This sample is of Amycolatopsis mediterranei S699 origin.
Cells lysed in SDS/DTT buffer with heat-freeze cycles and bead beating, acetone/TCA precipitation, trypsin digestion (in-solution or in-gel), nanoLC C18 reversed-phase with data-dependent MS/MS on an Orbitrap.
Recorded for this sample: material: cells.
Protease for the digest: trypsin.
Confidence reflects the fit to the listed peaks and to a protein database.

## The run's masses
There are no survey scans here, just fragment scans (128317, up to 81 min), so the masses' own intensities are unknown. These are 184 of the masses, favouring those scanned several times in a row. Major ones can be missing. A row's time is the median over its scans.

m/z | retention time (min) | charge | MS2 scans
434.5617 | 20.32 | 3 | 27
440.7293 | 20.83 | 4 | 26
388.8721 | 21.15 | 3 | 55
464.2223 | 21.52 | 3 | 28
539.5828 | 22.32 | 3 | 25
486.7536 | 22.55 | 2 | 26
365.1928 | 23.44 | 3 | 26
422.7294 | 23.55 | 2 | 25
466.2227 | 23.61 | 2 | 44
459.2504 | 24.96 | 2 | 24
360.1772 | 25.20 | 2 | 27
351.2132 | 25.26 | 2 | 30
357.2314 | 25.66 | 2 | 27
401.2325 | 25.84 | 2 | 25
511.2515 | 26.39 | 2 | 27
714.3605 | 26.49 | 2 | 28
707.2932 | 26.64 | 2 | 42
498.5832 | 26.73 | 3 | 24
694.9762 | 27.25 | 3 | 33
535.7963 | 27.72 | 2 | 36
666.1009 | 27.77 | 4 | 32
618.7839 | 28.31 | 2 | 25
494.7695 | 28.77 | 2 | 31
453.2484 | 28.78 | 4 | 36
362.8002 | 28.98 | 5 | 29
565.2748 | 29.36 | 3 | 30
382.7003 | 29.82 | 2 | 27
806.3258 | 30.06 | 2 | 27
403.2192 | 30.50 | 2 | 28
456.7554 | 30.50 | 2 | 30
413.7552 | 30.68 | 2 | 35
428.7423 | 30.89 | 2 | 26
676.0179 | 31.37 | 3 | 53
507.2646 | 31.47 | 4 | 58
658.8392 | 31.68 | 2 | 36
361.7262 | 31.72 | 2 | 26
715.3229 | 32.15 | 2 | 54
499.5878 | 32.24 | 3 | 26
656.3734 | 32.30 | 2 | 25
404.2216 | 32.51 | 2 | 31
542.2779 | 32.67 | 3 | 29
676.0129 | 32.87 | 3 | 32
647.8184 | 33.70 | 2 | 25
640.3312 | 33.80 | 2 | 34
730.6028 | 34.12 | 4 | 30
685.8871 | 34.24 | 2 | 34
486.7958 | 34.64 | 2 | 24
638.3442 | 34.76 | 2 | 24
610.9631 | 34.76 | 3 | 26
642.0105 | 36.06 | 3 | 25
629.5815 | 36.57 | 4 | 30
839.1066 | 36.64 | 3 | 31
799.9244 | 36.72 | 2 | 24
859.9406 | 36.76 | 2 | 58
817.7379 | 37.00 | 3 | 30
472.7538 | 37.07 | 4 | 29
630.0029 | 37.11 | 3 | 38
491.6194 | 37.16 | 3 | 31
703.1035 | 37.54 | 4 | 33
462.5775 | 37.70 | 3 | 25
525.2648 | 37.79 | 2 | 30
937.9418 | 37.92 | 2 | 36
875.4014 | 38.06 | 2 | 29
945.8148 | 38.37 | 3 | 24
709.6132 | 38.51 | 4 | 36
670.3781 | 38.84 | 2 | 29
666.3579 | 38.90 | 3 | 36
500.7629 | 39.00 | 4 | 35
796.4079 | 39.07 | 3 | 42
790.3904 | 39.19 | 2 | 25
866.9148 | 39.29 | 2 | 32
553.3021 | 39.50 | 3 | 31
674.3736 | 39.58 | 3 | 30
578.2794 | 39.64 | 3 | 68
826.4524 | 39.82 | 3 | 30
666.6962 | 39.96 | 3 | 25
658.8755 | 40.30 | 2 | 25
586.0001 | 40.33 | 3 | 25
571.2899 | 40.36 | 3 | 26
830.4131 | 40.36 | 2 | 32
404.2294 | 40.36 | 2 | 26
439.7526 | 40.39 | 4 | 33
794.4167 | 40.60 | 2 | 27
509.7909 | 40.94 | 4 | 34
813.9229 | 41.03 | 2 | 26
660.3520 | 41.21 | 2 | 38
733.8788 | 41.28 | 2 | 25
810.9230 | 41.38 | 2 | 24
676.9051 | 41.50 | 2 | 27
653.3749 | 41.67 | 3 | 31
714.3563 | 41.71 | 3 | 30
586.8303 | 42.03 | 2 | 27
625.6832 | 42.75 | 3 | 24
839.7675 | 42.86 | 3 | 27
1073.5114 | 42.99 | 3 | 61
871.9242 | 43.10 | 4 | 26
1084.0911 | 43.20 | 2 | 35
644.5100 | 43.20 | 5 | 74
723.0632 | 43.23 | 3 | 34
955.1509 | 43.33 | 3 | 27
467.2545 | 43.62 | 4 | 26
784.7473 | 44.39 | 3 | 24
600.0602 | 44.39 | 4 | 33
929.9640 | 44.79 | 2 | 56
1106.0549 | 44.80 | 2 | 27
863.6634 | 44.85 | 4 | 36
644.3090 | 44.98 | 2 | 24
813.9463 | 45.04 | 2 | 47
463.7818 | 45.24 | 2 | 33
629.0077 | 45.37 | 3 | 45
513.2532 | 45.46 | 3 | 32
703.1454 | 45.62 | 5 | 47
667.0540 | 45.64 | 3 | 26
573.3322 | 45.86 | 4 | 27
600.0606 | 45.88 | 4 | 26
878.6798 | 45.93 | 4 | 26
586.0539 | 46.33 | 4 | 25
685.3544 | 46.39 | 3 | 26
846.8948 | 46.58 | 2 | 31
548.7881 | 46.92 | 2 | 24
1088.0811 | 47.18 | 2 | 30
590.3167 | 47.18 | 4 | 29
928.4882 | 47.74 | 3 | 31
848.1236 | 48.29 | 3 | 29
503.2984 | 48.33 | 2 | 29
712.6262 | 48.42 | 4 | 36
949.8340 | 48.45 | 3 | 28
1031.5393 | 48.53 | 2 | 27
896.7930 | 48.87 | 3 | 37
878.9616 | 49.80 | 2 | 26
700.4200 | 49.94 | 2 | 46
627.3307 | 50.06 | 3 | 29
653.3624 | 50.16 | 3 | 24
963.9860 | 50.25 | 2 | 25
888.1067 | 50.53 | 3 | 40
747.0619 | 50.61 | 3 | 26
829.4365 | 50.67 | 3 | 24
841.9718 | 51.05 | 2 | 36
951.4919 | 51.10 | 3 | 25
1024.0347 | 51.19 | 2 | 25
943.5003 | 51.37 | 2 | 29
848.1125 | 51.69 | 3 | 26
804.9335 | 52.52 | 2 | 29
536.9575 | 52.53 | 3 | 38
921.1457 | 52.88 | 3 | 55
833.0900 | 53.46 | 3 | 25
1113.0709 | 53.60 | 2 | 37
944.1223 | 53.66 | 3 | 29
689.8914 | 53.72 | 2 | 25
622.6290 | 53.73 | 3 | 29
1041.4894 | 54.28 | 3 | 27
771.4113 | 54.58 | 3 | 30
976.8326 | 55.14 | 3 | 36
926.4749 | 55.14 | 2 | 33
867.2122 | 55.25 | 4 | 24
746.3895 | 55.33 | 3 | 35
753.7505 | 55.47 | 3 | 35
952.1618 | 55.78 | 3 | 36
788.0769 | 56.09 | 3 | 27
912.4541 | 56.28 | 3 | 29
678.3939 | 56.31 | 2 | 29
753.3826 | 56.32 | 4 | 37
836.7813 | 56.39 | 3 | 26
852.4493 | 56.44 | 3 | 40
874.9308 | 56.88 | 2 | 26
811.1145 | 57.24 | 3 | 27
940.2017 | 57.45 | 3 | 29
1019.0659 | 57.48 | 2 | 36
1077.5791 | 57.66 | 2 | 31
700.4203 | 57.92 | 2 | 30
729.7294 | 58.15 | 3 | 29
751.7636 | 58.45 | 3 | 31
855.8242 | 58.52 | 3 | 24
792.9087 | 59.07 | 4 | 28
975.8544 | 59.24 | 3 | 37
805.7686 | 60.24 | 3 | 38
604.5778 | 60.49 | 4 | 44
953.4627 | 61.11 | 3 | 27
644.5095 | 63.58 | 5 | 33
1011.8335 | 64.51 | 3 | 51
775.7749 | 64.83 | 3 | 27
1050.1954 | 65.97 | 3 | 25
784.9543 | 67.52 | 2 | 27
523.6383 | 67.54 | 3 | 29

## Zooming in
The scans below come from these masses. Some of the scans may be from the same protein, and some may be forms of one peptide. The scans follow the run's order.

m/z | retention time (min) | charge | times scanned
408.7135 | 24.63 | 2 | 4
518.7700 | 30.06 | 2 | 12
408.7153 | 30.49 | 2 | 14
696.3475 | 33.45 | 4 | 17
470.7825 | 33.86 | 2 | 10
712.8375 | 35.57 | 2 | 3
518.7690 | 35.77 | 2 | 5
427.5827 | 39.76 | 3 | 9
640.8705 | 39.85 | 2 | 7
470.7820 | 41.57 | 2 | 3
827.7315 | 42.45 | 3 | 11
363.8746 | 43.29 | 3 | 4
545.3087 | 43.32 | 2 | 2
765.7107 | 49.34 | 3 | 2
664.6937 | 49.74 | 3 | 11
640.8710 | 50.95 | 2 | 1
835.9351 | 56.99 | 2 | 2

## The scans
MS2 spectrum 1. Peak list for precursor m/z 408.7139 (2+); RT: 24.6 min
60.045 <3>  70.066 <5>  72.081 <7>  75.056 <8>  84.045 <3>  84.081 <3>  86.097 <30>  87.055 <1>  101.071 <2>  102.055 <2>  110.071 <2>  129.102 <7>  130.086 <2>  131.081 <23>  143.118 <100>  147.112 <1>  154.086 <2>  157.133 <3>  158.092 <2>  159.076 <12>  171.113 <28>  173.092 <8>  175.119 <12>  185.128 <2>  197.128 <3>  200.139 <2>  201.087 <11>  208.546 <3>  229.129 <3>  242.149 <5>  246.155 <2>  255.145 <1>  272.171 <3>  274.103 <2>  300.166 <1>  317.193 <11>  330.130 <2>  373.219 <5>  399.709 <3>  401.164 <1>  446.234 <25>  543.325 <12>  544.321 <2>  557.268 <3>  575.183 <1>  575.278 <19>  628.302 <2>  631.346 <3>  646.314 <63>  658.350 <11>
Interpretation: GIAEEAAR
Estimated probability: 0.99
Interpreted peaks:
60.045 <3>[?]  70.066 <5>[?]  72.081 <7>[?]  75.056 <8>[?]  84.045 <3>[immonium E-H2O]  84.081 <3>[?]  86.097 <30>[immonium L/I]  87.055 <1>[?]  101.071 <2>[?]  102.055 <2>[immonium E]  110.071 <2>[?]  129.102 <7>[?]  130.086 <2>[?]  131.081 <23>[?]  143.118 <100>[a2]  147.112 <1>[?]  154.086 <2>[?]  157.133 <3>[int(IA-CO)]  158.092 <2>[y1-NH3]  159.076 <12>[?]  171.113 <28>[b2]  173.092 <8>[int(AE-CO)]  175.119 <12>[y1]  185.128 <2>[int(IA)]  197.128 <3>[?]  200.139 <2>[?]  201.087 <11>[int(AE)]  208.546 <3>[?]  229.129 <3>[y2-NH3]  242.149 <5>[b3]  246.155 <2>[y2]  255.145 <1>[?]  272.171 <3>[?]  274.103 <2>[?]  300.166 <1>[y3-NH3]  317.193 <11>[y3]  330.130 <2>[int(AEE)]  373.219 <5>[?]  399.709 <3>[parent-H2O++]  401.164 <1>[int(AEEA)]  446.234 <25>[y4]  543.325 <12>[?]  544.321 <2>[?]  557.268 <3>[y5-H2O]  575.183 <1>[?]  575.278 <19>[y5]  628.302 <2>[y6-H2O]  631.346 <3>[?]  646.314 <63>[y6]  658.350 <11>[?]
Likely interfering peptide: SADGLTPR, 2+, precursor 408.71. Ions: b2 = 159.076, y2 = 272.171, b3 = 274.103, y3 = 373.219, y5 = 543.325, y6 = 658.350

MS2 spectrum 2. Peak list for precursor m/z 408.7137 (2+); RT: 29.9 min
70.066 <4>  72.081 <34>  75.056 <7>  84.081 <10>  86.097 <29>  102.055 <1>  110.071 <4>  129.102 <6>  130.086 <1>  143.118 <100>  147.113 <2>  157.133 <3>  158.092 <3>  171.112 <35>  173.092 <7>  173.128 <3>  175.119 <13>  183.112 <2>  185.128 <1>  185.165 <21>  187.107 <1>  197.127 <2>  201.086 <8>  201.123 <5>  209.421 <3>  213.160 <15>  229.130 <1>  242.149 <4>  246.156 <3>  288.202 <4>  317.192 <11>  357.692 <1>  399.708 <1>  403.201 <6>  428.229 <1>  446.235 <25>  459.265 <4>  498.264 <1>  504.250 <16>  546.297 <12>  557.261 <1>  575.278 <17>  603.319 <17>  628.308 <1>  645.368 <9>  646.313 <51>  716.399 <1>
Same precursor as scan 1, but 5 min later. Shared peaks include that scan's b2, b3, y1, y2, y3, y4, y5 and y6.
Interpretation: GIAEEAAR
Estimated probability: 0.99
Interpreted peaks:
70.066 <4>[?]  72.081 <34>[?]  75.056 <7>[?]  84.081 <10>[?]  86.097 <29>[immonium L/I]  102.055 <1>[immonium E]  110.071 <4>[?]  129.102 <6>[?]  130.086 <1>[?]  143.118 <100>[a2]  147.113 <2>[?]  157.133 <3>[int(IA-CO)]  158.092 <3>[y1-NH3]  171.112 <35>[b2]  173.092 <7>[int(AE-CO)]  173.128 <3>[?]  175.119 <13>[y1]  183.112 <2>[?]  185.128 <1>[int(IA)]  185.165 <21>[?]  187.107 <1>[?]  197.127 <2>[?]  201.086 <8>[int(AE)]  201.123 <5>[?]  209.421 <3>[?]  213.160 <15>[?]  229.130 <1>[y2-NH3]  242.149 <4>[b3]  246.156 <3>[y2]  288.202 <4>[?]  317.192 <11>[y3]  357.692 <1>[?]  399.708 <1>[parent-H2O++]  403.201 <6>[?]  428.229 <1>[y4-H2O]  446.235 <25>[y4]  459.265 <4>[?]  498.264 <1>[?]  504.250 <16>[?]  546.297 <12>[?]  557.261 <1>[y5-H2O]  575.278 <17>[y5]  603.319 <17>[?]  628.308 <1>[y6-H2O]  645.368 <9>[?]  646.313 <51>[y6]  716.399 <1>[?]

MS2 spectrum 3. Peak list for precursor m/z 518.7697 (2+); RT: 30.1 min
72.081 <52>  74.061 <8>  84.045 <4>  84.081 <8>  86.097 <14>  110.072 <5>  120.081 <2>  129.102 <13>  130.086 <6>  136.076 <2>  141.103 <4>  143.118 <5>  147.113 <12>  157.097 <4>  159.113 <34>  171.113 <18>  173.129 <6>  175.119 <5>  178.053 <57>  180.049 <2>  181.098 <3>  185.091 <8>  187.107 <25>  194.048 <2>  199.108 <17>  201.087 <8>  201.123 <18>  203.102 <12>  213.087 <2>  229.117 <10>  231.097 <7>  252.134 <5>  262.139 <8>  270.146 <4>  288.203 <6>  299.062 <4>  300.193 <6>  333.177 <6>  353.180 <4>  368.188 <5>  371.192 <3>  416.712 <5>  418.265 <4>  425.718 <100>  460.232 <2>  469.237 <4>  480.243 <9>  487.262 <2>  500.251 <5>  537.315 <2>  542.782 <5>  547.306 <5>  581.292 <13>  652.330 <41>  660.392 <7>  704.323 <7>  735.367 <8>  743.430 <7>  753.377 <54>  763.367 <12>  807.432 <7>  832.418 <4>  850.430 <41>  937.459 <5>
Interpretation: VSPTATFADK
Estimated probability: 0.99
Interpreted peaks:
72.081 <52>[immonium V]  74.061 <8>[immonium T]  84.045 <4>[?]  84.081 <8>[immonium K-NH3]  86.097 <14>[?]  110.072 <5>[?]  120.081 <2>[immonium F]  129.102 <13>[y1-H2O]  130.086 <6>[y1-NH3]  136.076 <2>[?]  141.103 <4>[?]  143.118 <5>[?]  147.113 <12>[y1]  157.097 <4>[int(SP-CO)]  159.113 <34>[a2]  171.113 <18>[int(PT-CO)]  173.129 <6>[?]  175.119 <5>[?]  178.053 <57>[?]  180.049 <2>[?]  181.098 <3>[int(PT-H2O)]  185.091 <8>[int(SP)]  187.107 <25>[b2]  194.048 <2>[?]  199.108 <17>[int(PT)]  201.087 <8>[?]  201.123 <18>[?]  203.102 <12>[?]  213.087 <2>[?]  229.117 <10>[?]  231.097 <7>[?]  252.134 <5>[int(PTA-H2O)]  262.139 <8>[y2]  270.146 <4>[int(PTA)]  288.203 <6>[?]  299.062 <4>[?]  300.193 <6>[?]  333.177 <6>[y3]  353.180 <4>[?]  368.188 <5>[y7-H2O++]  371.192 <3>[int(PTAT)]  416.712 <5>[y8-H2O++]  418.265 <4>[?]  425.718 <100>[y8++]  460.232 <2>[y9-H2O++]  469.237 <4>[y9++]  480.243 <9>[y4]  487.262 <2>[?]  500.251 <5>[?]  537.315 <2>[?]  542.782 <5>[?]  547.306 <5>[?]  581.292 <13>[y5]  652.330 <41>[y6]  660.392 <7>[?]  704.323 <7>[?]  735.367 <8>[y7-H2O]  743.430 <7>[?]  753.377 <54>[y7]  763.367 <12>[?]  807.432 <7>[?]  832.418 <4>[y8-H2O]  850.430 <41>[y8]  937.459 <5>[y9]

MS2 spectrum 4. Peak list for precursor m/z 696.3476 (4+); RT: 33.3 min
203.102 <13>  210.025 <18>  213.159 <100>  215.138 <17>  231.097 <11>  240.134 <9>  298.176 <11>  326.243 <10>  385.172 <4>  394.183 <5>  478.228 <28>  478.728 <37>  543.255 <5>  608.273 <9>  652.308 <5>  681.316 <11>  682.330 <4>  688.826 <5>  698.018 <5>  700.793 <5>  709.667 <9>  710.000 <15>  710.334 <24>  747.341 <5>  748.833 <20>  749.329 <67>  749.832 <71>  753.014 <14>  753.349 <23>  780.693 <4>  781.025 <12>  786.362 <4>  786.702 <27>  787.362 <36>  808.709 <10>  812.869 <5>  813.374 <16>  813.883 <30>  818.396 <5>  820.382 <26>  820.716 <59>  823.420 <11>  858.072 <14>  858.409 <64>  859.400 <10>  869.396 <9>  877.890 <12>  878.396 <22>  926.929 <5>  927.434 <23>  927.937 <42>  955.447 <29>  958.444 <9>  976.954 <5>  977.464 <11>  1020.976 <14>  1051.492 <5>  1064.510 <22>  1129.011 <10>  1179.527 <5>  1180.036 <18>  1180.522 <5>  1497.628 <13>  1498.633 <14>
Interpretation: not identified

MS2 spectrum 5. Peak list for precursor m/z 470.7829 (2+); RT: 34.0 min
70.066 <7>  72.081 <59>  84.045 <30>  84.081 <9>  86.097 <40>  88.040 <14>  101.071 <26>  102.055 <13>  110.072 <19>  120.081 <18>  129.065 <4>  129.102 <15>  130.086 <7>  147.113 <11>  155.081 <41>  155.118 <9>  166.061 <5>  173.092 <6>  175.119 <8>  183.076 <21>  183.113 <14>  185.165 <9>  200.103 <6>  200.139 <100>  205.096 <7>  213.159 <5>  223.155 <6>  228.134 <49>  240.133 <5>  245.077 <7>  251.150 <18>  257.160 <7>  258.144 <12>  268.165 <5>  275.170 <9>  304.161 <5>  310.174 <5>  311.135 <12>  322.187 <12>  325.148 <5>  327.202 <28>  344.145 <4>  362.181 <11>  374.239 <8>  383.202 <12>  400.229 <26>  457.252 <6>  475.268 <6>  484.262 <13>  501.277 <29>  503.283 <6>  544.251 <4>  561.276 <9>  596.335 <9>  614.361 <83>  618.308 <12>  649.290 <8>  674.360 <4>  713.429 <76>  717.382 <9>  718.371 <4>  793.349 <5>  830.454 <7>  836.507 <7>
Interpretation: NLVLTPGAR
Estimated probability: 0.99
Interpreted peaks:
70.066 <7>[immonium P]  72.081 <59>[immonium V]  84.045 <30>[?]  84.081 <9>[?]  86.097 <40>[immonium L/I]  88.040 <14>[?]  101.071 <26>[int(GA-CO)]  102.055 <13>[?]  110.072 <19>[?]  120.081 <18>[?]  129.065 <4>[int(GA)]  129.102 <15>[?]  130.086 <7>[?]  147.113 <11>[?]  155.081 <41>[int(PG)]  155.118 <9>[?]  166.061 <5>[?]  173.092 <6>[?]  175.119 <8>[y1]  183.076 <21>[?]  183.113 <14>[?]  185.165 <9>[int(LV-CO)]  200.103 <6>[?]  200.139 <100>[a2]  205.096 <7>[?]  213.159 <5>[int(LV)]  223.155 <6>[?]  228.134 <49>[b2]  240.133 <5>[?]  245.077 <7>[?]  251.150 <18>[?]  257.160 <7>[?]  258.144 <12>[?]  268.165 <5>[?]  275.170 <9>[?]  304.161 <5>[?]  310.174 <5>[b3-NH3]  311.135 <12>[?]  322.187 <12>[?]  325.148 <5>[?]  327.202 <28>[b3]  344.145 <4>[?]  362.181 <11>[?]  374.239 <8>[?]  383.202 <12>[y4-NH3]  400.229 <26>[y4]  457.252 <6>[?]  475.268 <6>[?]  484.262 <13>[?]  501.277 <29>[y5]  503.283 <6>[?]  544.251 <4>[?]  561.276 <9>[?]  596.335 <9>[?]  614.361 <83>[y6]  618.308 <12>[?]  649.290 <8>[?]  674.360 <4>[?]  713.429 <76>[y7]  717.382 <9>[?]  718.371 <4>[?]  793.349 <5>[?]  830.454 <7>[?]  836.507 <7>[?]
Likely interfering peptide: EAQIHLVDEVQK, 3+, precursor 470.25. Ions: y1 = 147.113, y2 = 275.170, y3 = 374.239, y4 = 503.283, y5 = 618.308, y6 = 717.382

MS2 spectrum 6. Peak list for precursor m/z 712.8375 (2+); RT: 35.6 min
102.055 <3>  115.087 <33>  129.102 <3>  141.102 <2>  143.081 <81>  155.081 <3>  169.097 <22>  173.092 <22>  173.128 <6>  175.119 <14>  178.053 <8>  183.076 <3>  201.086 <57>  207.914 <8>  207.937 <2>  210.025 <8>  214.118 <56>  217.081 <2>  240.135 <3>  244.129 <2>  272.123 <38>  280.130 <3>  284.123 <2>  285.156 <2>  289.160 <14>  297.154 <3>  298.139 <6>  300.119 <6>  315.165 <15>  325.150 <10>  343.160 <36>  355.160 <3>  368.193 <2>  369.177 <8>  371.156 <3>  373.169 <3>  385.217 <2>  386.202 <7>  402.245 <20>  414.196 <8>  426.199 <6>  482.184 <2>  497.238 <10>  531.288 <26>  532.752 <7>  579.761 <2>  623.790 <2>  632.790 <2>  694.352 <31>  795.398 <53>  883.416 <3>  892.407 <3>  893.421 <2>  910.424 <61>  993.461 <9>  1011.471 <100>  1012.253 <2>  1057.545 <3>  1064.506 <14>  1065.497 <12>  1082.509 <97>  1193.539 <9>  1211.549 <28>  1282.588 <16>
Interpretation: AAAEATDTYELNR
Estimated probability: 0.99
Interpreted peaks:
102.055 <3>[immonium E]  115.087 <33>[a2]  129.102 <3>[?]  141.102 <2>[?]  143.081 <81>[b2]  155.081 <3>[int(AT-H2O)]  169.097 <22>[?]  173.092 <22>[int(AT)]  173.128 <6>[?]  175.119 <14>[y1]  178.053 <8>[?]  183.076 <3>[int(AE-H2O)]  201.086 <57>[int(AE)]  207.914 <8>[?]  207.937 <2>[?]  210.025 <8>[?]  214.118 <56>[b3]  217.081 <2>[int(TD)]  240.135 <3>[?]  244.129 <2>[?]  272.123 <38>[int(AAE)]  280.130 <3>[?]  284.123 <2>[?]  285.156 <2>[?]  289.160 <14>[y2]  297.154 <3>[?]  298.139 <6>[?]  300.119 <6>[?]  315.165 <15>[a4]  325.150 <10>[b4-H2O]  343.160 <36>[b4]  355.160 <3>[?]  368.193 <2>[?]  369.177 <8>[?]  371.156 <3>[?]  373.169 <3>[int(AEAT)]  385.217 <2>[y3-NH3]  386.202 <7>[a5]  402.245 <20>[y3]  414.196 <8>[b5]  426.199 <6>[?]  482.184 <2>[?]  497.238 <10>[b6-H2O]  531.288 <26>[y4]  532.752 <7>[y9-H2O++]  579.761 <2>[?]  623.790 <2>[?]  632.790 <2>[y11-H2O++]  694.352 <31>[y5]  795.398 <53>[y6]  883.416 <3>[?]  892.407 <3>[y7-H2O]  893.421 <2>[?]  910.424 <61>[y7]  993.461 <9>[y8-H2O]  1011.471 <100>[y8]  1012.253 <2>[?]  1057.545 <3>[?]  1064.506 <14>[y9-H2O]  1065.497 <12>[?]  1082.509 <97>[y9]  1193.539 <9>[y10-H2O]  1211.549 <28>[y10]  1282.588 <16>[y11]

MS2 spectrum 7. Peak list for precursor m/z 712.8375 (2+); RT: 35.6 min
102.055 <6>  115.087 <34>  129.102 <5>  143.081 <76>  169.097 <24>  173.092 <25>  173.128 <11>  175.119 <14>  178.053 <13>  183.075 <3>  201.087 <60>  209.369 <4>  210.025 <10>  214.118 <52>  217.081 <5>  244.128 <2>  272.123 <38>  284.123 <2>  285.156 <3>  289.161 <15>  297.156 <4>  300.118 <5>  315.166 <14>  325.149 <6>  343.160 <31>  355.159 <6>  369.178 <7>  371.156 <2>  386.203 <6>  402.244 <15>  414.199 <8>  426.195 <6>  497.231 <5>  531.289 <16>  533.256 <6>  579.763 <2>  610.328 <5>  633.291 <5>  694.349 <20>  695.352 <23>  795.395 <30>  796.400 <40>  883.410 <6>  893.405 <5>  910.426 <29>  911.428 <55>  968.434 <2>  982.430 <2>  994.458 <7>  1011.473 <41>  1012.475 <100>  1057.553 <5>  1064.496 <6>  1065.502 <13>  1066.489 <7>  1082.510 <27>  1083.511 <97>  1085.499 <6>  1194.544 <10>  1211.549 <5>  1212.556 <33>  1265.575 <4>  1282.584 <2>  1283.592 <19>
Same precursor as scan 6 and at about the same time. Recurring here: scan 6's y4, y5, y6, y7, y8, y9, y10 and y11.
Interpretation: AAAEATDTYELNR
Estimated probability: 0.99
Interpreted peaks:
102.055 <6>[immonium E]  115.087 <34>[a2]  129.102 <5>[?]  143.081 <76>[b2]  169.097 <24>[?]  173.092 <25>[int(AT)]  173.128 <11>[?]  175.119 <14>[y1]  178.053 <13>[?]  183.075 <3>[int(AE-H2O)]  201.087 <60>[int(AE)]  209.369 <4>[?]  210.025 <10>[?]  214.118 <52>[b3]  217.081 <5>[int(TD)]  244.128 <2>[?]  272.123 <38>[int(AAE)]  284.123 <2>[?]  285.156 <3>[?]  289.161 <15>[y2]  297.156 <4>[?]  300.118 <5>[?]  315.166 <14>[a4]  325.149 <6>[b4-H2O]  343.160 <31>[b4]  355.159 <6>[?]  369.178 <7>[?]  371.156 <2>[?]  386.203 <6>[a5]  402.244 <15>[y3]  414.199 <8>[b5]  426.195 <6>[?]  497.231 <5>[b6-H2O]  531.289 <16>[y4]  533.256 <6>[?]  579.763 <2>[?]  610.328 <5>[?]  633.291 <5>[y11-NH3++]  694.349 <20>[y5]  695.352 <23>[?]  795.395 <30>[y6]  796.400 <40>[?]  883.410 <6>[?]  893.405 <5>[y7-NH3]  910.426 <29>[y7]  911.428 <55>[?]  968.434 <2>[?]  982.430 <2>[?]  994.458 <7>[?]  1011.473 <41>[y8]  1012.475 <100>[?]  1057.553 <5>[?]  1064.496 <6>[y9-H2O]  1065.502 <13>[?]  1066.489 <7>[?]  1082.510 <27>[y9]  1083.511 <97>[?]  1085.499 <6>[?]  1194.544 <10>[?]  1211.549 <5>[y10]  1212.556 <33>[?]  1265.575 <4>[?]  1282.584 <2>[y11]  1283.592 <19>[?]

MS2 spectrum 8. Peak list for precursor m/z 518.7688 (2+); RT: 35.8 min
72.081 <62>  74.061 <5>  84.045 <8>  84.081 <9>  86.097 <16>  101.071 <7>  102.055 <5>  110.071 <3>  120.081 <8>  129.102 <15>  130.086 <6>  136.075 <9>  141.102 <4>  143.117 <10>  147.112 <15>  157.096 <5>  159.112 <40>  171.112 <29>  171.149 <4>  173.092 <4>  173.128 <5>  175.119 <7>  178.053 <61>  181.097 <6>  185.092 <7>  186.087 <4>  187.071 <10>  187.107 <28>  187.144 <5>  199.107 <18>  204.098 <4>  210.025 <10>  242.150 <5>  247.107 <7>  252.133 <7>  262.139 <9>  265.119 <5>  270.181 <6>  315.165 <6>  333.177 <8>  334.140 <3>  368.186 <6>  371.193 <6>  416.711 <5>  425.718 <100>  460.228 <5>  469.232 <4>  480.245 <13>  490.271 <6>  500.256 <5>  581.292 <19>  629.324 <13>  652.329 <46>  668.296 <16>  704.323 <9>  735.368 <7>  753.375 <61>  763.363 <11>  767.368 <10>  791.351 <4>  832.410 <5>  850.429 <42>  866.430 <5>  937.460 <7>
The same precursor as scan 3, but 6 min later. The peaks in common include that scan's y4, y5, y6, y7, y8, y8++, y9 and y9++.
Interpretation: VSPTATFADK
Estimated probability: 0.99
Interpreted peaks:
72.081 <62>[immonium V]  74.061 <5>[immonium T]  84.045 <8>[?]  84.081 <9>[immonium K-NH3]  86.097 <16>[?]  101.071 <7>[?]  102.055 <5>[?]  110.071 <3>[?]  120.081 <8>[immonium F]  129.102 <15>[y1-H2O]  130.086 <6>[y1-NH3]  136.075 <9>[?]  141.102 <4>[?]  143.117 <10>[?]  147.112 <15>[y1]  157.096 <5>[int(SP-CO)]  159.112 <40>[a2]  171.112 <29>[int(PT-CO)]  171.149 <4>[?]  173.092 <4>[int(TA)]  173.128 <5>[?]  175.119 <7>[?]  178.053 <61>[?]  181.097 <6>[int(PT-H2O)]  185.092 <7>[int(SP)]  186.087 <4>[?]  187.071 <10>[int(AD)]  187.107 <28>[b2]  187.144 <5>[?]  199.107 <18>[int(PT)]  204.098 <4>[?]  210.025 <10>[?]  242.150 <5>[?]  247.107 <7>[?]  252.133 <7>[?]  262.139 <9>[y2]  265.119 <5>[?]  270.181 <6>[?]  315.165 <6>[y3-H2O]  333.177 <8>[y3]  334.140 <3>[int(FAD)]  368.186 <6>[y7-H2O++]  371.193 <6>[int(PTAT)]  416.711 <5>[y8-H2O++]  425.718 <100>[y8++]  460.228 <5>[y9-H2O++]  469.232 <4>[y9++]  480.245 <13>[y4]  490.271 <6>[?]  500.256 <5>[?]  581.292 <19>[y5]  629.324 <13>[?]  652.329 <46>[y6]  668.296 <16>[?]  704.323 <9>[?]  735.368 <7>[y7-H2O]  753.375 <61>[y7]  763.363 <11>[?]  767.368 <10>[?]  791.351 <4>[?]  832.410 <5>[y8-H2O]  850.429 <42>[y8]  866.430 <5>[?]  937.460 <7>[y9]

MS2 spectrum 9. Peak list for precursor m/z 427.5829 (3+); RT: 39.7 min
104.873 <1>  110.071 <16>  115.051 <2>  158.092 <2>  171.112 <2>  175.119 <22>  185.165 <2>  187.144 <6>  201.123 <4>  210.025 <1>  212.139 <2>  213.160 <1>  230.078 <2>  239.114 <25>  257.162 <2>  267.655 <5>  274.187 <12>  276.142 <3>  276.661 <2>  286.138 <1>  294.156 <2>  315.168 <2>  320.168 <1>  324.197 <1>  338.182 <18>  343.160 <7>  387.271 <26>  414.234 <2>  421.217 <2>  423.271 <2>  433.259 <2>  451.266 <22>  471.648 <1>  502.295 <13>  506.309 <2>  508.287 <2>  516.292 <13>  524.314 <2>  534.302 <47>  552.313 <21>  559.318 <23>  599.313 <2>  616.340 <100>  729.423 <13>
Interpretation: HTVITLGGDLVR
Estimated probability: 0.99
Interpreted peaks:
104.873 <1>[?]  110.071 <16>[immonium H]  115.051 <2>[int(GG)]  158.092 <2>[y1-NH3]  171.112 <2>[int(LG)]  175.119 <22>[y1]  185.165 <2>[int(VI-CO)]  187.144 <6>[?]  201.123 <4>[int(TV)]  210.025 <1>[?]  212.139 <2>[?]  213.160 <1>[int(VI)]  230.078 <2>[int(GGD)]  239.114 <25>[b2]  257.162 <2>[y2-NH3]  267.655 <5>[b5-H2O++]  274.187 <12>[y2]  276.142 <3>[?]  276.661 <2>[b5++]  286.138 <1>[int(GDL)]  294.156 <2>[?]  315.168 <2>[?]  320.168 <1>[b3-H2O]  324.197 <1>[b6-H2O++]  338.182 <18>[b3]  343.160 <7>[int(LGGD)]  387.271 <26>[y3]  414.234 <2>[?]  421.217 <2>[?]  423.271 <2>[a4]  433.259 <2>[b4-H2O]  451.266 <22>[b4]  471.648 <1>[?]  502.295 <13>[y4]  506.309 <2>[?]  508.287 <2>[?]  516.292 <13>[?]  524.314 <2>[?]  534.302 <47>[b5-H2O]  552.313 <21>[b5]  559.318 <23>[y5]  599.313 <2>[y6-NH3]  616.340 <100>[y6]  729.423 <13>[y7]

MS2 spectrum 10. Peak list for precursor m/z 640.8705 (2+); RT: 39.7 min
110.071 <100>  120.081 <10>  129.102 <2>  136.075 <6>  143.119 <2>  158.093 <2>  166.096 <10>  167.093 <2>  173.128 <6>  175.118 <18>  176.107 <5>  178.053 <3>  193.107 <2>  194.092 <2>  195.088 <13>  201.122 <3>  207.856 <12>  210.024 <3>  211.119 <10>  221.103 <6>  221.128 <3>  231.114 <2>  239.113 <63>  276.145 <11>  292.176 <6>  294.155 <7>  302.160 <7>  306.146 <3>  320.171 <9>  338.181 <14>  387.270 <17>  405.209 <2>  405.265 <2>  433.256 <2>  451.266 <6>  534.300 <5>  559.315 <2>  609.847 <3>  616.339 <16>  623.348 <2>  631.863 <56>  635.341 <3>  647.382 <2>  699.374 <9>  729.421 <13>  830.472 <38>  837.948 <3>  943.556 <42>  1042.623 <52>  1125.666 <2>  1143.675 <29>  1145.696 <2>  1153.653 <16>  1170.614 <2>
The same neutral mass as scan 9, at another charge and at about the same time. Shared peaks include scan 9's b2, b3, b4, y1, y3, y5, y6 and y7.
Interpretation: HTVITLGGDLVR
Estimated probability: 0.99
Interpreted peaks:
110.071 <100>[immonium H]  120.081 <10>[?]  129.102 <2>[?]  136.075 <6>[?]  143.119 <2>[?]  158.093 <2>[y1-NH3]  166.096 <10>[?]  167.093 <2>[?]  173.128 <6>[int(TV-CO)]  175.118 <18>[y1]  176.107 <5>[?]  178.053 <3>[?]  193.107 <2>[?]  194.092 <2>[?]  195.088 <13>[?]  201.122 <3>[int(TV)]  207.856 <12>[?]  210.024 <3>[?]  211.119 <10>[a2]  221.103 <6>[b2-H2O]  221.128 <3>[?]  231.114 <2>[?]  239.113 <63>[b2]  276.145 <11>[?]  292.176 <6>[?]  294.155 <7>[?]  302.160 <7>[?]  306.146 <3>[?]  320.171 <9>[b3-H2O]  338.181 <14>[b3]  387.270 <17>[y3]  405.209 <2>[?]  405.265 <2>[?]  433.256 <2>[b4-H2O]  451.266 <6>[b4]  534.300 <5>[b5-H2O]  559.315 <2>[y5]  609.847 <3>[?]  616.339 <16>[y6]  623.348 <2>[?]  631.863 <56>[parent-H2O++]  635.341 <3>[?]  647.382 <2>[b6-H2O]  699.374 <9>[?]  729.421 <13>[y7]  830.472 <38>[y8]  837.948 <3>[?]  943.556 <42>[y9]  1042.623 <52>[y10]  1125.666 <2>[y11-H2O]  1143.675 <29>[y11]  1145.696 <2>[?]  1153.653 <16>[?]  1170.614 <2>[?]

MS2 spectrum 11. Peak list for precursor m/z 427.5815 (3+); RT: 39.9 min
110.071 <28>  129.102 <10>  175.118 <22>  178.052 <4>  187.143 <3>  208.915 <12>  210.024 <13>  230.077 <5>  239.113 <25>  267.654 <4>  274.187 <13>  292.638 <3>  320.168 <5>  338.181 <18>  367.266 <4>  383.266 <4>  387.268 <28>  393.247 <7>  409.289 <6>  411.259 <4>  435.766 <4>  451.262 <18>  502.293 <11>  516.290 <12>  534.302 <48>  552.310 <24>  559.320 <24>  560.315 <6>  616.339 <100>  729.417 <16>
The same neutral mass as scan 10, in a different charge state and at about the same time. The peaks in common include scan 10's b2, b3, b4, y1, y3, y5, y6 and y7.
Interpretation: HTVITLGGDLVR
Estimated probability: 0.99
Interpreted peaks:
110.071 <28>[immonium H]  129.102 <10>[?]  175.118 <22>[y1]  178.052 <4>[?]  187.143 <3>[?]  208.915 <12>[?]  210.024 <13>[?]  230.077 <5>[int(GGD)]  239.113 <25>[b2]  267.654 <4>[b5-H2O++]  274.187 <13>[y2]  292.638 <3>[?]  320.168 <5>[b3-H2O]  338.181 <18>[b3]  367.266 <4>[?]  383.266 <4>[?]  387.268 <28>[y3]  393.247 <7>[?]  409.289 <6>[?]  411.259 <4>[?]  435.766 <4>[?]  451.262 <18>[b4]  502.293 <11>[y4]  516.290 <12>[?]  534.302 <48>[b5-H2O]  552.310 <24>[b5]  559.320 <24>[y5]  560.315 <6>[?]  616.339 <100>[y6]  729.417 <16>[y7]

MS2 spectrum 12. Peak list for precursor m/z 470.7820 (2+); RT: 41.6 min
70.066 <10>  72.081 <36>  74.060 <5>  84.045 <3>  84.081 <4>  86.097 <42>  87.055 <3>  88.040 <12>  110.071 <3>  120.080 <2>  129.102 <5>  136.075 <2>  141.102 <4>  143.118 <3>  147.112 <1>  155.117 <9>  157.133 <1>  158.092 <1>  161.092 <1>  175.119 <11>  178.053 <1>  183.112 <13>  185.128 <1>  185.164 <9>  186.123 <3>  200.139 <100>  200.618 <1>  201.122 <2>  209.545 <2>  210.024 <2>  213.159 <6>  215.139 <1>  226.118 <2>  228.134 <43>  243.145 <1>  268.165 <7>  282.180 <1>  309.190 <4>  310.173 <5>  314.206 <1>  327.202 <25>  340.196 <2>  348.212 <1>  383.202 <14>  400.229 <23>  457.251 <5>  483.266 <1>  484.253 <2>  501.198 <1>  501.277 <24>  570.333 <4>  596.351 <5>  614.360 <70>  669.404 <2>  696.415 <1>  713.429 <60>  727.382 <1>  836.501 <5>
The same precursor as scan 5, but 8 min later. Shared peaks include scan 5's b2, b3, y1, y4, y5, y6 and y7.
Interpretation: NLVLTPGAR
Estimated probability: 0.99
Interpreted peaks:
70.066 <10>[immonium P]  72.081 <36>[immonium V]  74.060 <5>[immonium T]  84.045 <3>[?]  84.081 <4>[?]  86.097 <42>[immonium L/I]  87.055 <3>[a1]  88.040 <12>[?]  110.071 <3>[?]  120.080 <2>[?]  129.102 <5>[?]  136.075 <2>[?]  141.102 <4>[?]  143.118 <3>[?]  147.112 <1>[?]  155.117 <9>[?]  157.133 <1>[?]  158.092 <1>[y1-NH3]  161.092 <1>[?]  175.119 <11>[y1]  178.053 <1>[?]  183.112 <13>[?]  185.128 <1>[?]  185.164 <9>[int(LV-CO)]  186.123 <3>[?]  200.139 <100>[a2]  200.618 <1>[y4++]  201.122 <2>[?]  209.545 <2>[?]  210.024 <2>[?]  213.159 <6>[int(LV)]  215.139 <1>[int(LT)]  226.118 <2>[int(PGA)]  228.134 <43>[b2]  243.145 <1>[?]  268.165 <7>[?]  282.180 <1>[?]  309.190 <4>[b3-H2O]  310.173 <5>[b3-NH3]  314.206 <1>[int(VLT)]  327.202 <25>[b3]  340.196 <2>[?]  348.212 <1>[y7-H2O++]  383.202 <14>[y4-NH3]  400.229 <23>[y4]  457.251 <5>[?]  483.266 <1>[y5-H2O]  484.253 <2>[y5-NH3]  501.198 <1>[?]  501.277 <24>[y5]  570.333 <4>[?]  596.351 <5>[y6-H2O]  614.360 <70>[y6]  669.404 <2>[?]  696.415 <1>[?]  713.429 <60>[y7]  727.382 <1>[?]  836.501 <5>[?]

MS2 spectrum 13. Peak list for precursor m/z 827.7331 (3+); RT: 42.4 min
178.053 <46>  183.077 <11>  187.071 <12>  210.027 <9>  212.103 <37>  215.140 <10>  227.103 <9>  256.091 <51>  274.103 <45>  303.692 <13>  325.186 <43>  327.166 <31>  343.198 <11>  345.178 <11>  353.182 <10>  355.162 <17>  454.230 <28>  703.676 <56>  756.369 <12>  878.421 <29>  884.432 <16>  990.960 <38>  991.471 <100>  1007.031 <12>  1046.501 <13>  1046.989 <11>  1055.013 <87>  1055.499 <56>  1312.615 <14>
Interpretation: ADSVPNLEIETGEIEGAGHASATGR
Estimated probability: 0.90
Interpreted peaks:
178.053 <46>[?]  183.077 <11>[?]  187.071 <12>[b2]  210.027 <9>[?]  212.103 <37>[?]  215.140 <10>[?]  227.103 <9>[?]  256.091 <51>[b3-H2O]  274.103 <45>[b3]  303.692 <13>[?]  325.186 <43>[int(PNL)]  327.166 <31>[?]  343.198 <11>[?]  345.178 <11>[?]  353.182 <10>[?]  355.162 <17>[b4-H2O]  454.230 <28>[int(PNLE)]  703.676 <56>[?]  756.369 <12>[y8]  878.421 <29>[?]  884.432 <16>[y10]  990.960 <38>[?]  991.471 <100>[?]  1007.031 <12>[?]  1046.501 <13>[y21-NH3++]  1046.989 <11>[?]  1055.013 <87>[y21++]  1055.499 <56>[?]  1312.615 <14>[y14]

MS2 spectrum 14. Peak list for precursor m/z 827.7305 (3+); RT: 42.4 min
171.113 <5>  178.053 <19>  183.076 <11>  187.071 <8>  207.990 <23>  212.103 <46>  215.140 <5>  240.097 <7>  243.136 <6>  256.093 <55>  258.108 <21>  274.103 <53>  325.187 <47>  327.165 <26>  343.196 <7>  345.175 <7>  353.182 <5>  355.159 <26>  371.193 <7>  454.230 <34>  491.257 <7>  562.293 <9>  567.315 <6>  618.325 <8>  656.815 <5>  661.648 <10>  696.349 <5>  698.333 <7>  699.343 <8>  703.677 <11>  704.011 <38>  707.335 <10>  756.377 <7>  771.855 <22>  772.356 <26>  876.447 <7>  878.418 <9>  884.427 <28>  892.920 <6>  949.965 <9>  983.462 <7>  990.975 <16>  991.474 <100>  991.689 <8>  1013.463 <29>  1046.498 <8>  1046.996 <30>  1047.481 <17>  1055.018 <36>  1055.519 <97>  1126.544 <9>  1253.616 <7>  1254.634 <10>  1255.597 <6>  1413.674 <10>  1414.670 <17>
The same precursor as scan 13 and at about the same time. Shared peaks include that scan's b2, b3, y8, y10 and y21++.
Interpretation: ADSVPNLEIETGEIEGAGHASATGR
Estimated probability: 0.99
Interpreted peaks:
171.113 <5>[?]  178.053 <19>[?]  183.076 <11>[?]  187.071 <8>[b2]  207.990 <23>[?]  212.103 <46>[?]  215.140 <5>[?]  240.097 <7>[?]  243.136 <6>[?]  256.093 <55>[b3-H2O]  258.108 <21>[?]  274.103 <53>[b3]  325.187 <47>[int(PNL)]  327.165 <26>[?]  343.196 <7>[?]  345.175 <7>[?]  353.182 <5>[?]  355.159 <26>[b4-H2O]  371.193 <7>[?]  454.230 <34>[int(PNLE)]  491.257 <7>[y5]  562.293 <9>[y6]  567.315 <6>[int(PNLEI)]  618.325 <8>[?]  656.815 <5>[y14++]  661.648 <10>[?]  696.349 <5>[int(PNLEIE)]  698.333 <7>[y15-H2O++]  699.343 <8>[y7]  703.677 <11>[?]  704.011 <38>[?]  707.335 <10>[y15++]  756.377 <7>[y8]  771.855 <22>[y16++]  772.356 <26>[y16++ isotope]  876.447 <7>[?]  878.418 <9>[?]  884.427 <28>[y10]  892.920 <6>[y18++]  949.965 <9>[?]  983.462 <7>[?]  990.975 <16>[?]  991.474 <100>[?]  991.689 <8>[?]  1013.463 <29>[y11]  1046.498 <8>[y21-NH3++]  1046.996 <30>[?]  1047.481 <17>[?]  1055.018 <36>[y21++]  1055.519 <97>[?]  1126.544 <9>[y12]  1253.616 <7>[?]  1254.634 <10>[?]  1255.597 <6>[y13]  1413.674 <10>[y15]  1414.670 <17>[?]
Likely interfering peptide: EAGLEPESAEDVSQYTRPSWTK, 3+, precursor 827.39. Ions: b3 = 258.108, b4 = 371.193, y5 = 618.325, y10 = 1253.616

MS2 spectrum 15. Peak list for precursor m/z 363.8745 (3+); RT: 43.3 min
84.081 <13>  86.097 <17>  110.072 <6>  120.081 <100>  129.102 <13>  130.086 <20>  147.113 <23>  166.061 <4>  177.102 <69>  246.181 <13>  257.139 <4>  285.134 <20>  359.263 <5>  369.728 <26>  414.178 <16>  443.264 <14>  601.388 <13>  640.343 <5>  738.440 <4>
Interpretation: GFFHEILVK
Estimated probability: 0.99
Interpreted peaks:
84.081 <13>[immonium K-NH3]  86.097 <17>[immonium L/I]  110.072 <6>[immonium H]  120.081 <100>[immonium F]  129.102 <13>[y1-H2O]  130.086 <20>[y1-NH3]  147.113 <23>[y1]  166.061 <4>[?]  177.102 <69>[a2]  246.181 <13>[y2]  257.139 <4>[int(FH-CO)]  285.134 <20>[int(FH)]  359.263 <5>[y3]  369.728 <26>[y6++]  414.178 <16>[int(FHE)]  443.264 <14>[y7++]  601.388 <13>[y5]  640.343 <5>[?]  738.440 <4>[y6]

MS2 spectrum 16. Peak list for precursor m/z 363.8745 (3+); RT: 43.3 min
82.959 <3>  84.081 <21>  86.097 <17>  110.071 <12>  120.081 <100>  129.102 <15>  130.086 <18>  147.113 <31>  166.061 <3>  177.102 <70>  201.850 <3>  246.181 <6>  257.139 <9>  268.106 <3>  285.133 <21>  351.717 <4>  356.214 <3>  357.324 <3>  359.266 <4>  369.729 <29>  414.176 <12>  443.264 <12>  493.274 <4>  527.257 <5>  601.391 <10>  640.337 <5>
Same precursor as scan 15 and at about the same time. Recurring here: that scan's y1, y2, y3, y5, y6++ and y7++.
Interpretation: GFFHEILVK
Estimated probability: 0.99
Interpreted peaks:
82.959 <3>[?]  84.081 <21>[immonium K-NH3]  86.097 <17>[immonium L/I]  110.071 <12>[immonium H]  120.081 <100>[immonium F]  129.102 <15>[y1-H2O]  130.086 <18>[y1-NH3]  147.113 <31>[y1]  166.061 <3>[?]  177.102 <70>[a2]  201.850 <3>[?]  246.181 <6>[y2]  257.139 <9>[int(FH-CO)]  268.106 <3>[?]  285.133 <21>[int(FH)]  351.717 <4>[?]  356.214 <3>[?]  357.324 <3>[?]  359.266 <4>[y3]  369.729 <29>[y6++]  414.176 <12>[int(FHE)]  443.264 <12>[y7++]  493.274 <4>[int(HEIL)]  527.257 <5>[?]  601.391 <10>[y5]  640.337 <5>[?]

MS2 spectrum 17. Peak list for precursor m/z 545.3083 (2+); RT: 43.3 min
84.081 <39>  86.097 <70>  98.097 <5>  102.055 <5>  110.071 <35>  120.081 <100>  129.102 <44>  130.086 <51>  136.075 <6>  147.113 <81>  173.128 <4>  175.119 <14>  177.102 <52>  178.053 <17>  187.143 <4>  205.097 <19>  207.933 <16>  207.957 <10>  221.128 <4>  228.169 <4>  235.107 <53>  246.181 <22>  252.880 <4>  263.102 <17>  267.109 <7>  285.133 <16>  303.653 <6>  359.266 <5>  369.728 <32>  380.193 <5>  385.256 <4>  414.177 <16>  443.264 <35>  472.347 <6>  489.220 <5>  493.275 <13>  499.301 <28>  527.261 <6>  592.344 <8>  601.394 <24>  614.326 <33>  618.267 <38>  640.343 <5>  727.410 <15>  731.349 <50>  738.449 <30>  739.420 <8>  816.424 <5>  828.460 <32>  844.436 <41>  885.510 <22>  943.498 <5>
Same neutral mass as scan 15, at another charge and at about the same time. The peaks in common include scan 15's y1, y2, y3, y5, y6, y6++ and y7++.
Interpretation: GFFHEILVK
Estimated probability: 0.99
Interpreted peaks:
84.081 <39>[immonium K-NH3]  86.097 <70>[immonium L/I]  98.097 <5>[?]  102.055 <5>[immonium E]  110.071 <35>[immonium H]  120.081 <100>[immonium F]  129.102 <44>[y1-H2O]  130.086 <51>[y1-NH3]  136.075 <6>[?]  147.113 <81>[y1]  173.128 <4>[?]  175.119 <14>[?]  177.102 <52>[a2]  178.053 <17>[?]  187.143 <4>[?]  205.097 <19>[b2]  207.933 <16>[?]  207.957 <10>[?]  221.128 <4>[?]  228.169 <4>[y4-NH3++]  235.107 <53>[?]  246.181 <22>[y2]  252.880 <4>[?]  263.102 <17>[?]  267.109 <7>[int(HE)]  285.133 <16>[int(FH)]  303.653 <6>[?]  359.266 <5>[y3]  369.728 <32>[y6++]  380.193 <5>[int(HEI)]  385.256 <4>[?]  414.177 <16>[int(FHE)]  443.264 <35>[y7++]  472.347 <6>[y4]  489.220 <5>[b4]  493.275 <13>[int(HEIL)]  499.301 <28>[?]  527.261 <6>[int(FHEI)]  592.344 <8>[?]  601.394 <24>[y5]  614.326 <33>[?]  618.267 <38>[b5]  640.343 <5>[?]  727.410 <15>[?]  731.349 <50>[b6]  738.449 <30>[y6]  739.420 <8>[?]  816.424 <5>[?]  828.460 <32>[?]  844.436 <41>[b7]  885.510 <22>[y7]  943.498 <5>[b8]
Likely interfering peptide: DFTLDNPIR, 2+, precursor 545.78. Ions: y1 = 175.119, b2 = 263.102, y3 = 385.256, y4 = 499.301, y5 = 614.326, y6 = 727.410, y7 = 828.460

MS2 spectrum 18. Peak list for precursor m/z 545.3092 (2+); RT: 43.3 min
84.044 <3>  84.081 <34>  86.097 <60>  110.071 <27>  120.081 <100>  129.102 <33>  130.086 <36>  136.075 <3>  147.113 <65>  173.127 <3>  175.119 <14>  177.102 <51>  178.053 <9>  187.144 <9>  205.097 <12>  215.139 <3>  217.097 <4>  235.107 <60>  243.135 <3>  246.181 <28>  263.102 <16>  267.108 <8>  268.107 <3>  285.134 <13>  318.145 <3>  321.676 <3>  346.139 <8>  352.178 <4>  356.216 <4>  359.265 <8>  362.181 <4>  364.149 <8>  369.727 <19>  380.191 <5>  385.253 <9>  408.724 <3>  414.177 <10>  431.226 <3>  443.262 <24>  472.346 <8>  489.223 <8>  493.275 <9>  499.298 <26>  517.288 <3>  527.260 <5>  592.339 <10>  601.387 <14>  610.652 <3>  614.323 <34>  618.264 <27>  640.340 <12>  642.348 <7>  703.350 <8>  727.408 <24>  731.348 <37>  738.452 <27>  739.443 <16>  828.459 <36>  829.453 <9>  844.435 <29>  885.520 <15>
The same precursor as scan 17 and at about the same time. Shared peaks include scan 17's y2, y3, y4, y5, y6, y6++, y7 and y7++.
Interpretation: GFFHEILVK
Estimated probability: 0.99
Interpreted peaks:
84.044 <3>[immonium E-H2O]  84.081 <34>[immonium K-NH3]  86.097 <60>[immonium L/I]  110.071 <27>[immonium H]  120.081 <100>[immonium F]  129.102 <33>[y1-H2O]  130.086 <36>[y1-NH3]  136.075 <3>[?]  147.113 <65>[y1]  173.127 <3>[?]  175.119 <14>[?]  177.102 <51>[a2]  178.053 <9>[?]  187.144 <9>[?]  205.097 <12>[b2]  215.139 <3>[int(EI-CO)]  217.097 <4>[?]  235.107 <60>[?]  243.135 <3>[int(EI)]  246.181 <28>[y2]  263.102 <16>[?]  267.108 <8>[int(HE)]  268.107 <3>[?]  285.134 <13>[int(FH)]  318.145 <3>[?]  321.676 <3>[?]  346.139 <8>[?]  352.178 <4>[?]  356.216 <4>[int(EIL)]  359.265 <8>[y3]  362.181 <4>[int(HEI-H2O)]  364.149 <8>[?]  369.727 <19>[y6++]  380.191 <5>[int(HEI)]  385.253 <9>[?]  408.724 <3>[?]  414.177 <10>[int(FHE)]  431.226 <3>[?]  443.262 <24>[y7++]  472.346 <8>[y4]  489.223 <8>[b4]  493.275 <9>[int(HEIL)]  499.298 <26>[?]  517.288 <3>[?]  527.260 <5>[int(FHEI)]  592.339 <10>[?]  601.387 <14>[y5]  610.652 <3>[?]  614.323 <34>[?]  618.264 <27>[b5]  640.340 <12>[?]  642.348 <7>[?]  703.350 <8>[a6]  727.408 <24>[?]  731.348 <37>[b6]  738.452 <27>[y6]  739.443 <16>[?]  828.459 <36>[?]  829.453 <9>[?]  844.435 <29>[b7]  885.520 <15>[y7]
Likely interfering peptide: DFTLDNPIR, 2+, precursor 545.78. Ions: y1 = 175.119, b2 = 263.102, b3 = 364.149, y3 = 385.253, y4 = 499.298, y5 = 614.323, y6 = 727.408, y7 = 828.459

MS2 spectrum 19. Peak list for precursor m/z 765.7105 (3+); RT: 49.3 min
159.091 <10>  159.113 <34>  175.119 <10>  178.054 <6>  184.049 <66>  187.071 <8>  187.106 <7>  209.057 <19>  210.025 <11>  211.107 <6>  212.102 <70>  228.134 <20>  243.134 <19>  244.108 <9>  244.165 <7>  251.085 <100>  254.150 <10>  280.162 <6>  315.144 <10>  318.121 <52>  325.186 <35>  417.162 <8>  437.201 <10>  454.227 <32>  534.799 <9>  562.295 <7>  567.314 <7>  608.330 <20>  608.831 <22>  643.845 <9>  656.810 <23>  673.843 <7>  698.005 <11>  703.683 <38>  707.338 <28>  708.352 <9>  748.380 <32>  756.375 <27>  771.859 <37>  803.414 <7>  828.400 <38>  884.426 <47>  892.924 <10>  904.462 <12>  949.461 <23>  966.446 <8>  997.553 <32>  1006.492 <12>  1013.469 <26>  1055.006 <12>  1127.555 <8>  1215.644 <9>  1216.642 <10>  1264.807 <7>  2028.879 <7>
Relative to scan 14, the neutral mass is about 186.06 Da lighter. Recurring here: scan 14's y8, y10, y11, y14++, y15++, y16++, y18++ and y21++.
Interpretation: SVPNLEIETGEIEGAGHASATGR
Estimated probability: 0.99
Interpreted peaks:
159.091 <10>[?]  159.113 <34>[a2]  175.119 <10>[y1]  178.054 <6>[?]  184.049 <66>[?]  187.071 <8>[?]  187.106 <7>[b2]  209.057 <19>[?]  210.025 <11>[?]  211.107 <6>[?]  212.102 <70>[?]  228.134 <20>[?]  243.134 <19>[?]  244.108 <9>[?]  244.165 <7>[?]  251.085 <100>[?]  254.150 <10>[?]  280.162 <6>[?]  315.144 <10>[?]  318.121 <52>[?]  325.186 <35>[int(PNL)]  417.162 <8>[int(ETGE)]  437.201 <10>[?]  454.227 <32>[int(PNLE)]  534.799 <9>[?]  562.295 <7>[y6]  567.314 <7>[int(PNLEI)]  608.330 <20>[?]  608.831 <22>[?]  643.845 <9>[?]  656.810 <23>[y14++]  673.843 <7>[?]  698.005 <11>[?]  703.683 <38>[?]  707.338 <28>[y15++]  708.352 <9>[?]  748.380 <32>[?]  756.375 <27>[y8]  771.859 <37>[y16++]  803.414 <7>[?]  828.400 <38>[y17++]  884.426 <47>[y10]  892.924 <10>[y18++]  904.462 <12>[?]  949.461 <23>[y19++]  966.446 <8>[?]  997.553 <32>[?]  1006.492 <12>[y20++]  1013.469 <26>[y11]  1055.006 <12>[y21++]  1127.555 <8>[?]  1215.644 <9>[?]  1216.642 <10>[?]  1264.807 <7>[?]  2028.879 <7>[?]

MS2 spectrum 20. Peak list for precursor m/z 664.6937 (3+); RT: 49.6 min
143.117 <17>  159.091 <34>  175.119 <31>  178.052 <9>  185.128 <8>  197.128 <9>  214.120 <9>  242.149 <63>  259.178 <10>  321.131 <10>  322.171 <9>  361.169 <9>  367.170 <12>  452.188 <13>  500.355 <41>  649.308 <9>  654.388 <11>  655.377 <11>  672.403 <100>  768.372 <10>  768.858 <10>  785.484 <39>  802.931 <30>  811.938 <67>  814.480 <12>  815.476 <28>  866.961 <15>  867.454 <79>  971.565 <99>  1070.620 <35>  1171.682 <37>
Interpretation: GALQGEGAHTVWIGDVLIR
Estimated probability: 0.99
Interpreted peaks:
143.117 <17>[?]  159.091 <34>[immonium W]  175.119 <31>[y1]  178.052 <9>[?]  185.128 <8>[int(AL)]  197.128 <9>[?]  214.120 <9>[?]  242.149 <63>[b3]  259.178 <10>[?]  321.131 <10>[?]  322.171 <9>[?]  361.169 <9>[?]  367.170 <12>[int(GAHT)]  452.188 <13>[?]  500.355 <41>[y4]  649.308 <9>[?]  654.388 <11>[y6-H2O]  655.377 <11>[y6-NH3]  672.403 <100>[y6]  768.372 <10>[?]  768.858 <10>[?]  785.484 <39>[y7]  802.931 <30>[y15-H2O++]  811.938 <67>[y15++]  814.480 <12>[?]  815.476 <28>[?]  866.961 <15>[y16-H2O++]  867.454 <79>[y16-NH3++]  971.565 <99>[y8]  1070.620 <35>[?]  1171.682 <37>[y10]

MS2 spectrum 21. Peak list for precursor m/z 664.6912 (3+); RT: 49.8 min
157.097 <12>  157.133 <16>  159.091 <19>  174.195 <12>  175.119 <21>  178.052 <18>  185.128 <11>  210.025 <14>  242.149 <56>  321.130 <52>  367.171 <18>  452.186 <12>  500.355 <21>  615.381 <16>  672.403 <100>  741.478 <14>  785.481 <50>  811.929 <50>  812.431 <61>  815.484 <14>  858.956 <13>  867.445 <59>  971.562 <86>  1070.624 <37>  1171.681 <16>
The same precursor as scan 20 and at about the same time. Recurring here: scan 20's b3, y1, y4, y6, y7, y8, y10 and y15++.
Interpretation: GALQGEGAHTVWIGDVLIR
Estimated probability: 0.99
Interpreted peaks:
157.097 <12>[?]  157.133 <16>[int(AL-CO)]  159.091 <19>[immonium W]  174.195 <12>[?]  175.119 <21>[y1]  178.052 <18>[?]  185.128 <11>[int(AL)]  210.025 <14>[?]  242.149 <56>[b3]  321.130 <52>[?]  367.171 <18>[int(GAHT)]  452.186 <12>[?]  500.355 <21>[y4]  615.381 <16>[y5]  672.403 <100>[y6]  741.478 <14>[?]  785.481 <50>[y7]  811.929 <50>[y15++]  812.431 <61>[y15++ isotope]  815.484 <14>[?]  858.956 <13>[?]  867.445 <59>[y16-NH3++]  971.562 <86>[y8]  1070.624 <37>[y9]  1171.681 <16>[y10]

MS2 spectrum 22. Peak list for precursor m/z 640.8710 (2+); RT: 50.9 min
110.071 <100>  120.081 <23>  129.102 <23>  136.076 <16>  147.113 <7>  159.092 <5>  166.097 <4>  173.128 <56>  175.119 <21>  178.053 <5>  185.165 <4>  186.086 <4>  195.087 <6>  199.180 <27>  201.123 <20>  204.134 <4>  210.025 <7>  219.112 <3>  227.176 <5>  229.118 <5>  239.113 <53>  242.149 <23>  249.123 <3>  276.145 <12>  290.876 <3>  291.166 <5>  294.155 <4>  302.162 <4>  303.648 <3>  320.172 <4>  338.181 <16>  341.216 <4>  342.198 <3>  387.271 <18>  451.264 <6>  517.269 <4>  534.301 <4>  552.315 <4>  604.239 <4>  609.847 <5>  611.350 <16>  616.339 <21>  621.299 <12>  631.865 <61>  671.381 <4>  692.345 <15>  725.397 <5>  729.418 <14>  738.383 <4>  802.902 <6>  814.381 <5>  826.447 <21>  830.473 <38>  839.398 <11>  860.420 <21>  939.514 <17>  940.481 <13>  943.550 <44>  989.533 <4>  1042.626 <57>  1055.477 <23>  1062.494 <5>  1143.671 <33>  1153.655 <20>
Same neutral mass as scan 9, at another charge, but 11 min later. Shared peaks include that scan's b2, b3, b4, b5, y1, y3, y6 and y7.
Interpretation: HTVITLGGDLVR
Estimated probability: 0.99
Interpreted peaks:
110.071 <100>[immonium H]  120.081 <23>[?]  129.102 <23>[?]  136.076 <16>[?]  147.113 <7>[?]  159.092 <5>[?]  166.097 <4>[?]  173.128 <56>[int(TV-CO)]  175.119 <21>[y1]  178.053 <5>[?]  185.165 <4>[?]  186.086 <4>[?]  195.087 <6>[?]  199.180 <27>[?]  201.123 <20>[int(TV)]  204.134 <4>[?]  210.025 <7>[?]  219.112 <3>[?]  227.176 <5>[?]  229.118 <5>[int(DL)]  239.113 <53>[b2]  242.149 <23>[?]  249.123 <3>[?]  276.145 <12>[?]  290.876 <3>[?]  291.166 <5>[?]  294.155 <4>[?]  302.162 <4>[?]  303.648 <3>[?]  320.172 <4>[b3-H2O]  338.181 <16>[b3]  341.216 <4>[?]  342.198 <3>[?]  387.271 <18>[y3]  451.264 <6>[b4]  517.269 <4>[?]  534.301 <4>[b5-H2O]  552.315 <4>[b5]  604.239 <4>[?]  609.847 <5>[?]  611.350 <16>[?]  616.339 <21>[y6]  621.299 <12>[?]  631.865 <61>[parent-H2O++]  671.381 <4>[?]  692.345 <15>[?]  725.397 <5>[?]  729.418 <14>[y7]  738.383 <4>[?]  802.902 <6>[?]  814.381 <5>[?]  826.447 <21>[?]  830.473 <38>[y8]  839.398 <11>[?]  860.420 <21>[?]  939.514 <17>[?]  940.481 <13>[?]  943.550 <44>[y9]  989.533 <4>[b10-H2O]  1042.626 <57>[y10]  1055.477 <23>[?]  1062.494 <5>[?]  1143.671 <33>[y11]  1153.655 <20>[?]

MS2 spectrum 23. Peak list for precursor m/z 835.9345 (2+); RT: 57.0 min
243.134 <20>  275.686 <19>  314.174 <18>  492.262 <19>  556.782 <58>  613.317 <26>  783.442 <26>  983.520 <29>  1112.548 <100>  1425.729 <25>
Interpretation: ERLEAAIEAELEAVGA
Estimated probability: 0.90
Interpreted peaks:
243.134 <20>[int(LE)]  275.686 <19>[?]  314.174 <18>[int(LEA)]  492.262 <19>[b9++]  556.782 <58>[b10++]  613.317 <26>[b11++]  783.442 <26>[b7]  983.520 <29>[b9]  1112.548 <100>[b10]  1425.729 <25>[b13]

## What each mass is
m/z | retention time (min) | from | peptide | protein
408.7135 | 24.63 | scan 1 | GIAEEAAR | Fe-S cluster assembly protein SufD (A0A9R0NVL4)
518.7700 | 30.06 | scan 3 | VSPTATFADK | Fe-S cluster assembly protein SufD (A0A9R0NVL4)
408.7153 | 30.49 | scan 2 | GIAEEAAR | Fe-S cluster assembly protein SufD (A0A9R0NVL4)
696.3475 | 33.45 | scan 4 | unlabelled | -
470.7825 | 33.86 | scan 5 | NLVLTPGAR | Fe-S cluster assembly protein SufD (A0A9R0NVL4)
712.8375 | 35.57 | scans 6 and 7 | AAAEATDTYELNR | Fe-S cluster assembly protein SufD (A0A9R0NVL4)
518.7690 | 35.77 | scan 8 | VSPTATFADK | Fe-S cluster assembly protein SufD (A0A9R0NVL4)
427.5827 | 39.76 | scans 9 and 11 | HTVITLGGDLVR | Fe-S cluster assembly protein SufD (A0A9R0NVL4)
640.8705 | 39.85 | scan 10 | HTVITLGGDLVR | Fe-S cluster assembly protein SufD (A0A9R0NVL4)
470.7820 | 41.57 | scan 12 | NLVLTPGAR | Fe-S cluster assembly protein SufD (A0A9R0NVL4)
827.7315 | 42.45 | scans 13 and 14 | ADSVPNLEIETGEIEGAGHASATGR | Fe-S cluster assembly protein SufD (A0A9R0NVL4)
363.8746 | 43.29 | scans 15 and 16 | GFFHEILVK | Fe-S cluster assembly protein SufD (A0A9R0NVL4)
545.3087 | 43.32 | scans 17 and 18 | GFFHEILVK | Fe-S cluster assembly protein SufD (A0A9R0NVL4)
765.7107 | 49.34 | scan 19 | SVPNLEIETGEIEGAGHASATGR | Fe-S cluster assembly protein SufD (A0A9R0NVL4)
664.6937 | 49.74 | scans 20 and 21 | GALQGEGAHTVWIGDVLIR | Fe-S cluster assembly protein SufD (A0A9R0NVL4)
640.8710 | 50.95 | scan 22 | HTVITLGGDLVR | Fe-S cluster assembly protein SufD (A0A9R0NVL4)
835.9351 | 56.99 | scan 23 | ERLEAAIEAELEAVGA | Fe-S cluster assembly protein SufD (A0A9R0NVL4)

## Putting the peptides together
- Scans 1, 2, 3, 5, 6, 7, 8, 9, 10, 11, 12, 13, 14, 15, 16, 17, 18, 19, 20, 21, 22 and 23: 10 peptides of Fe-S cluster assembly protein SufD (RAM_14385, A0A9R0NVL4). These scans cover residues 208-229, 268-333, 346-353, 359-367 and 375-390 of its 390 residues.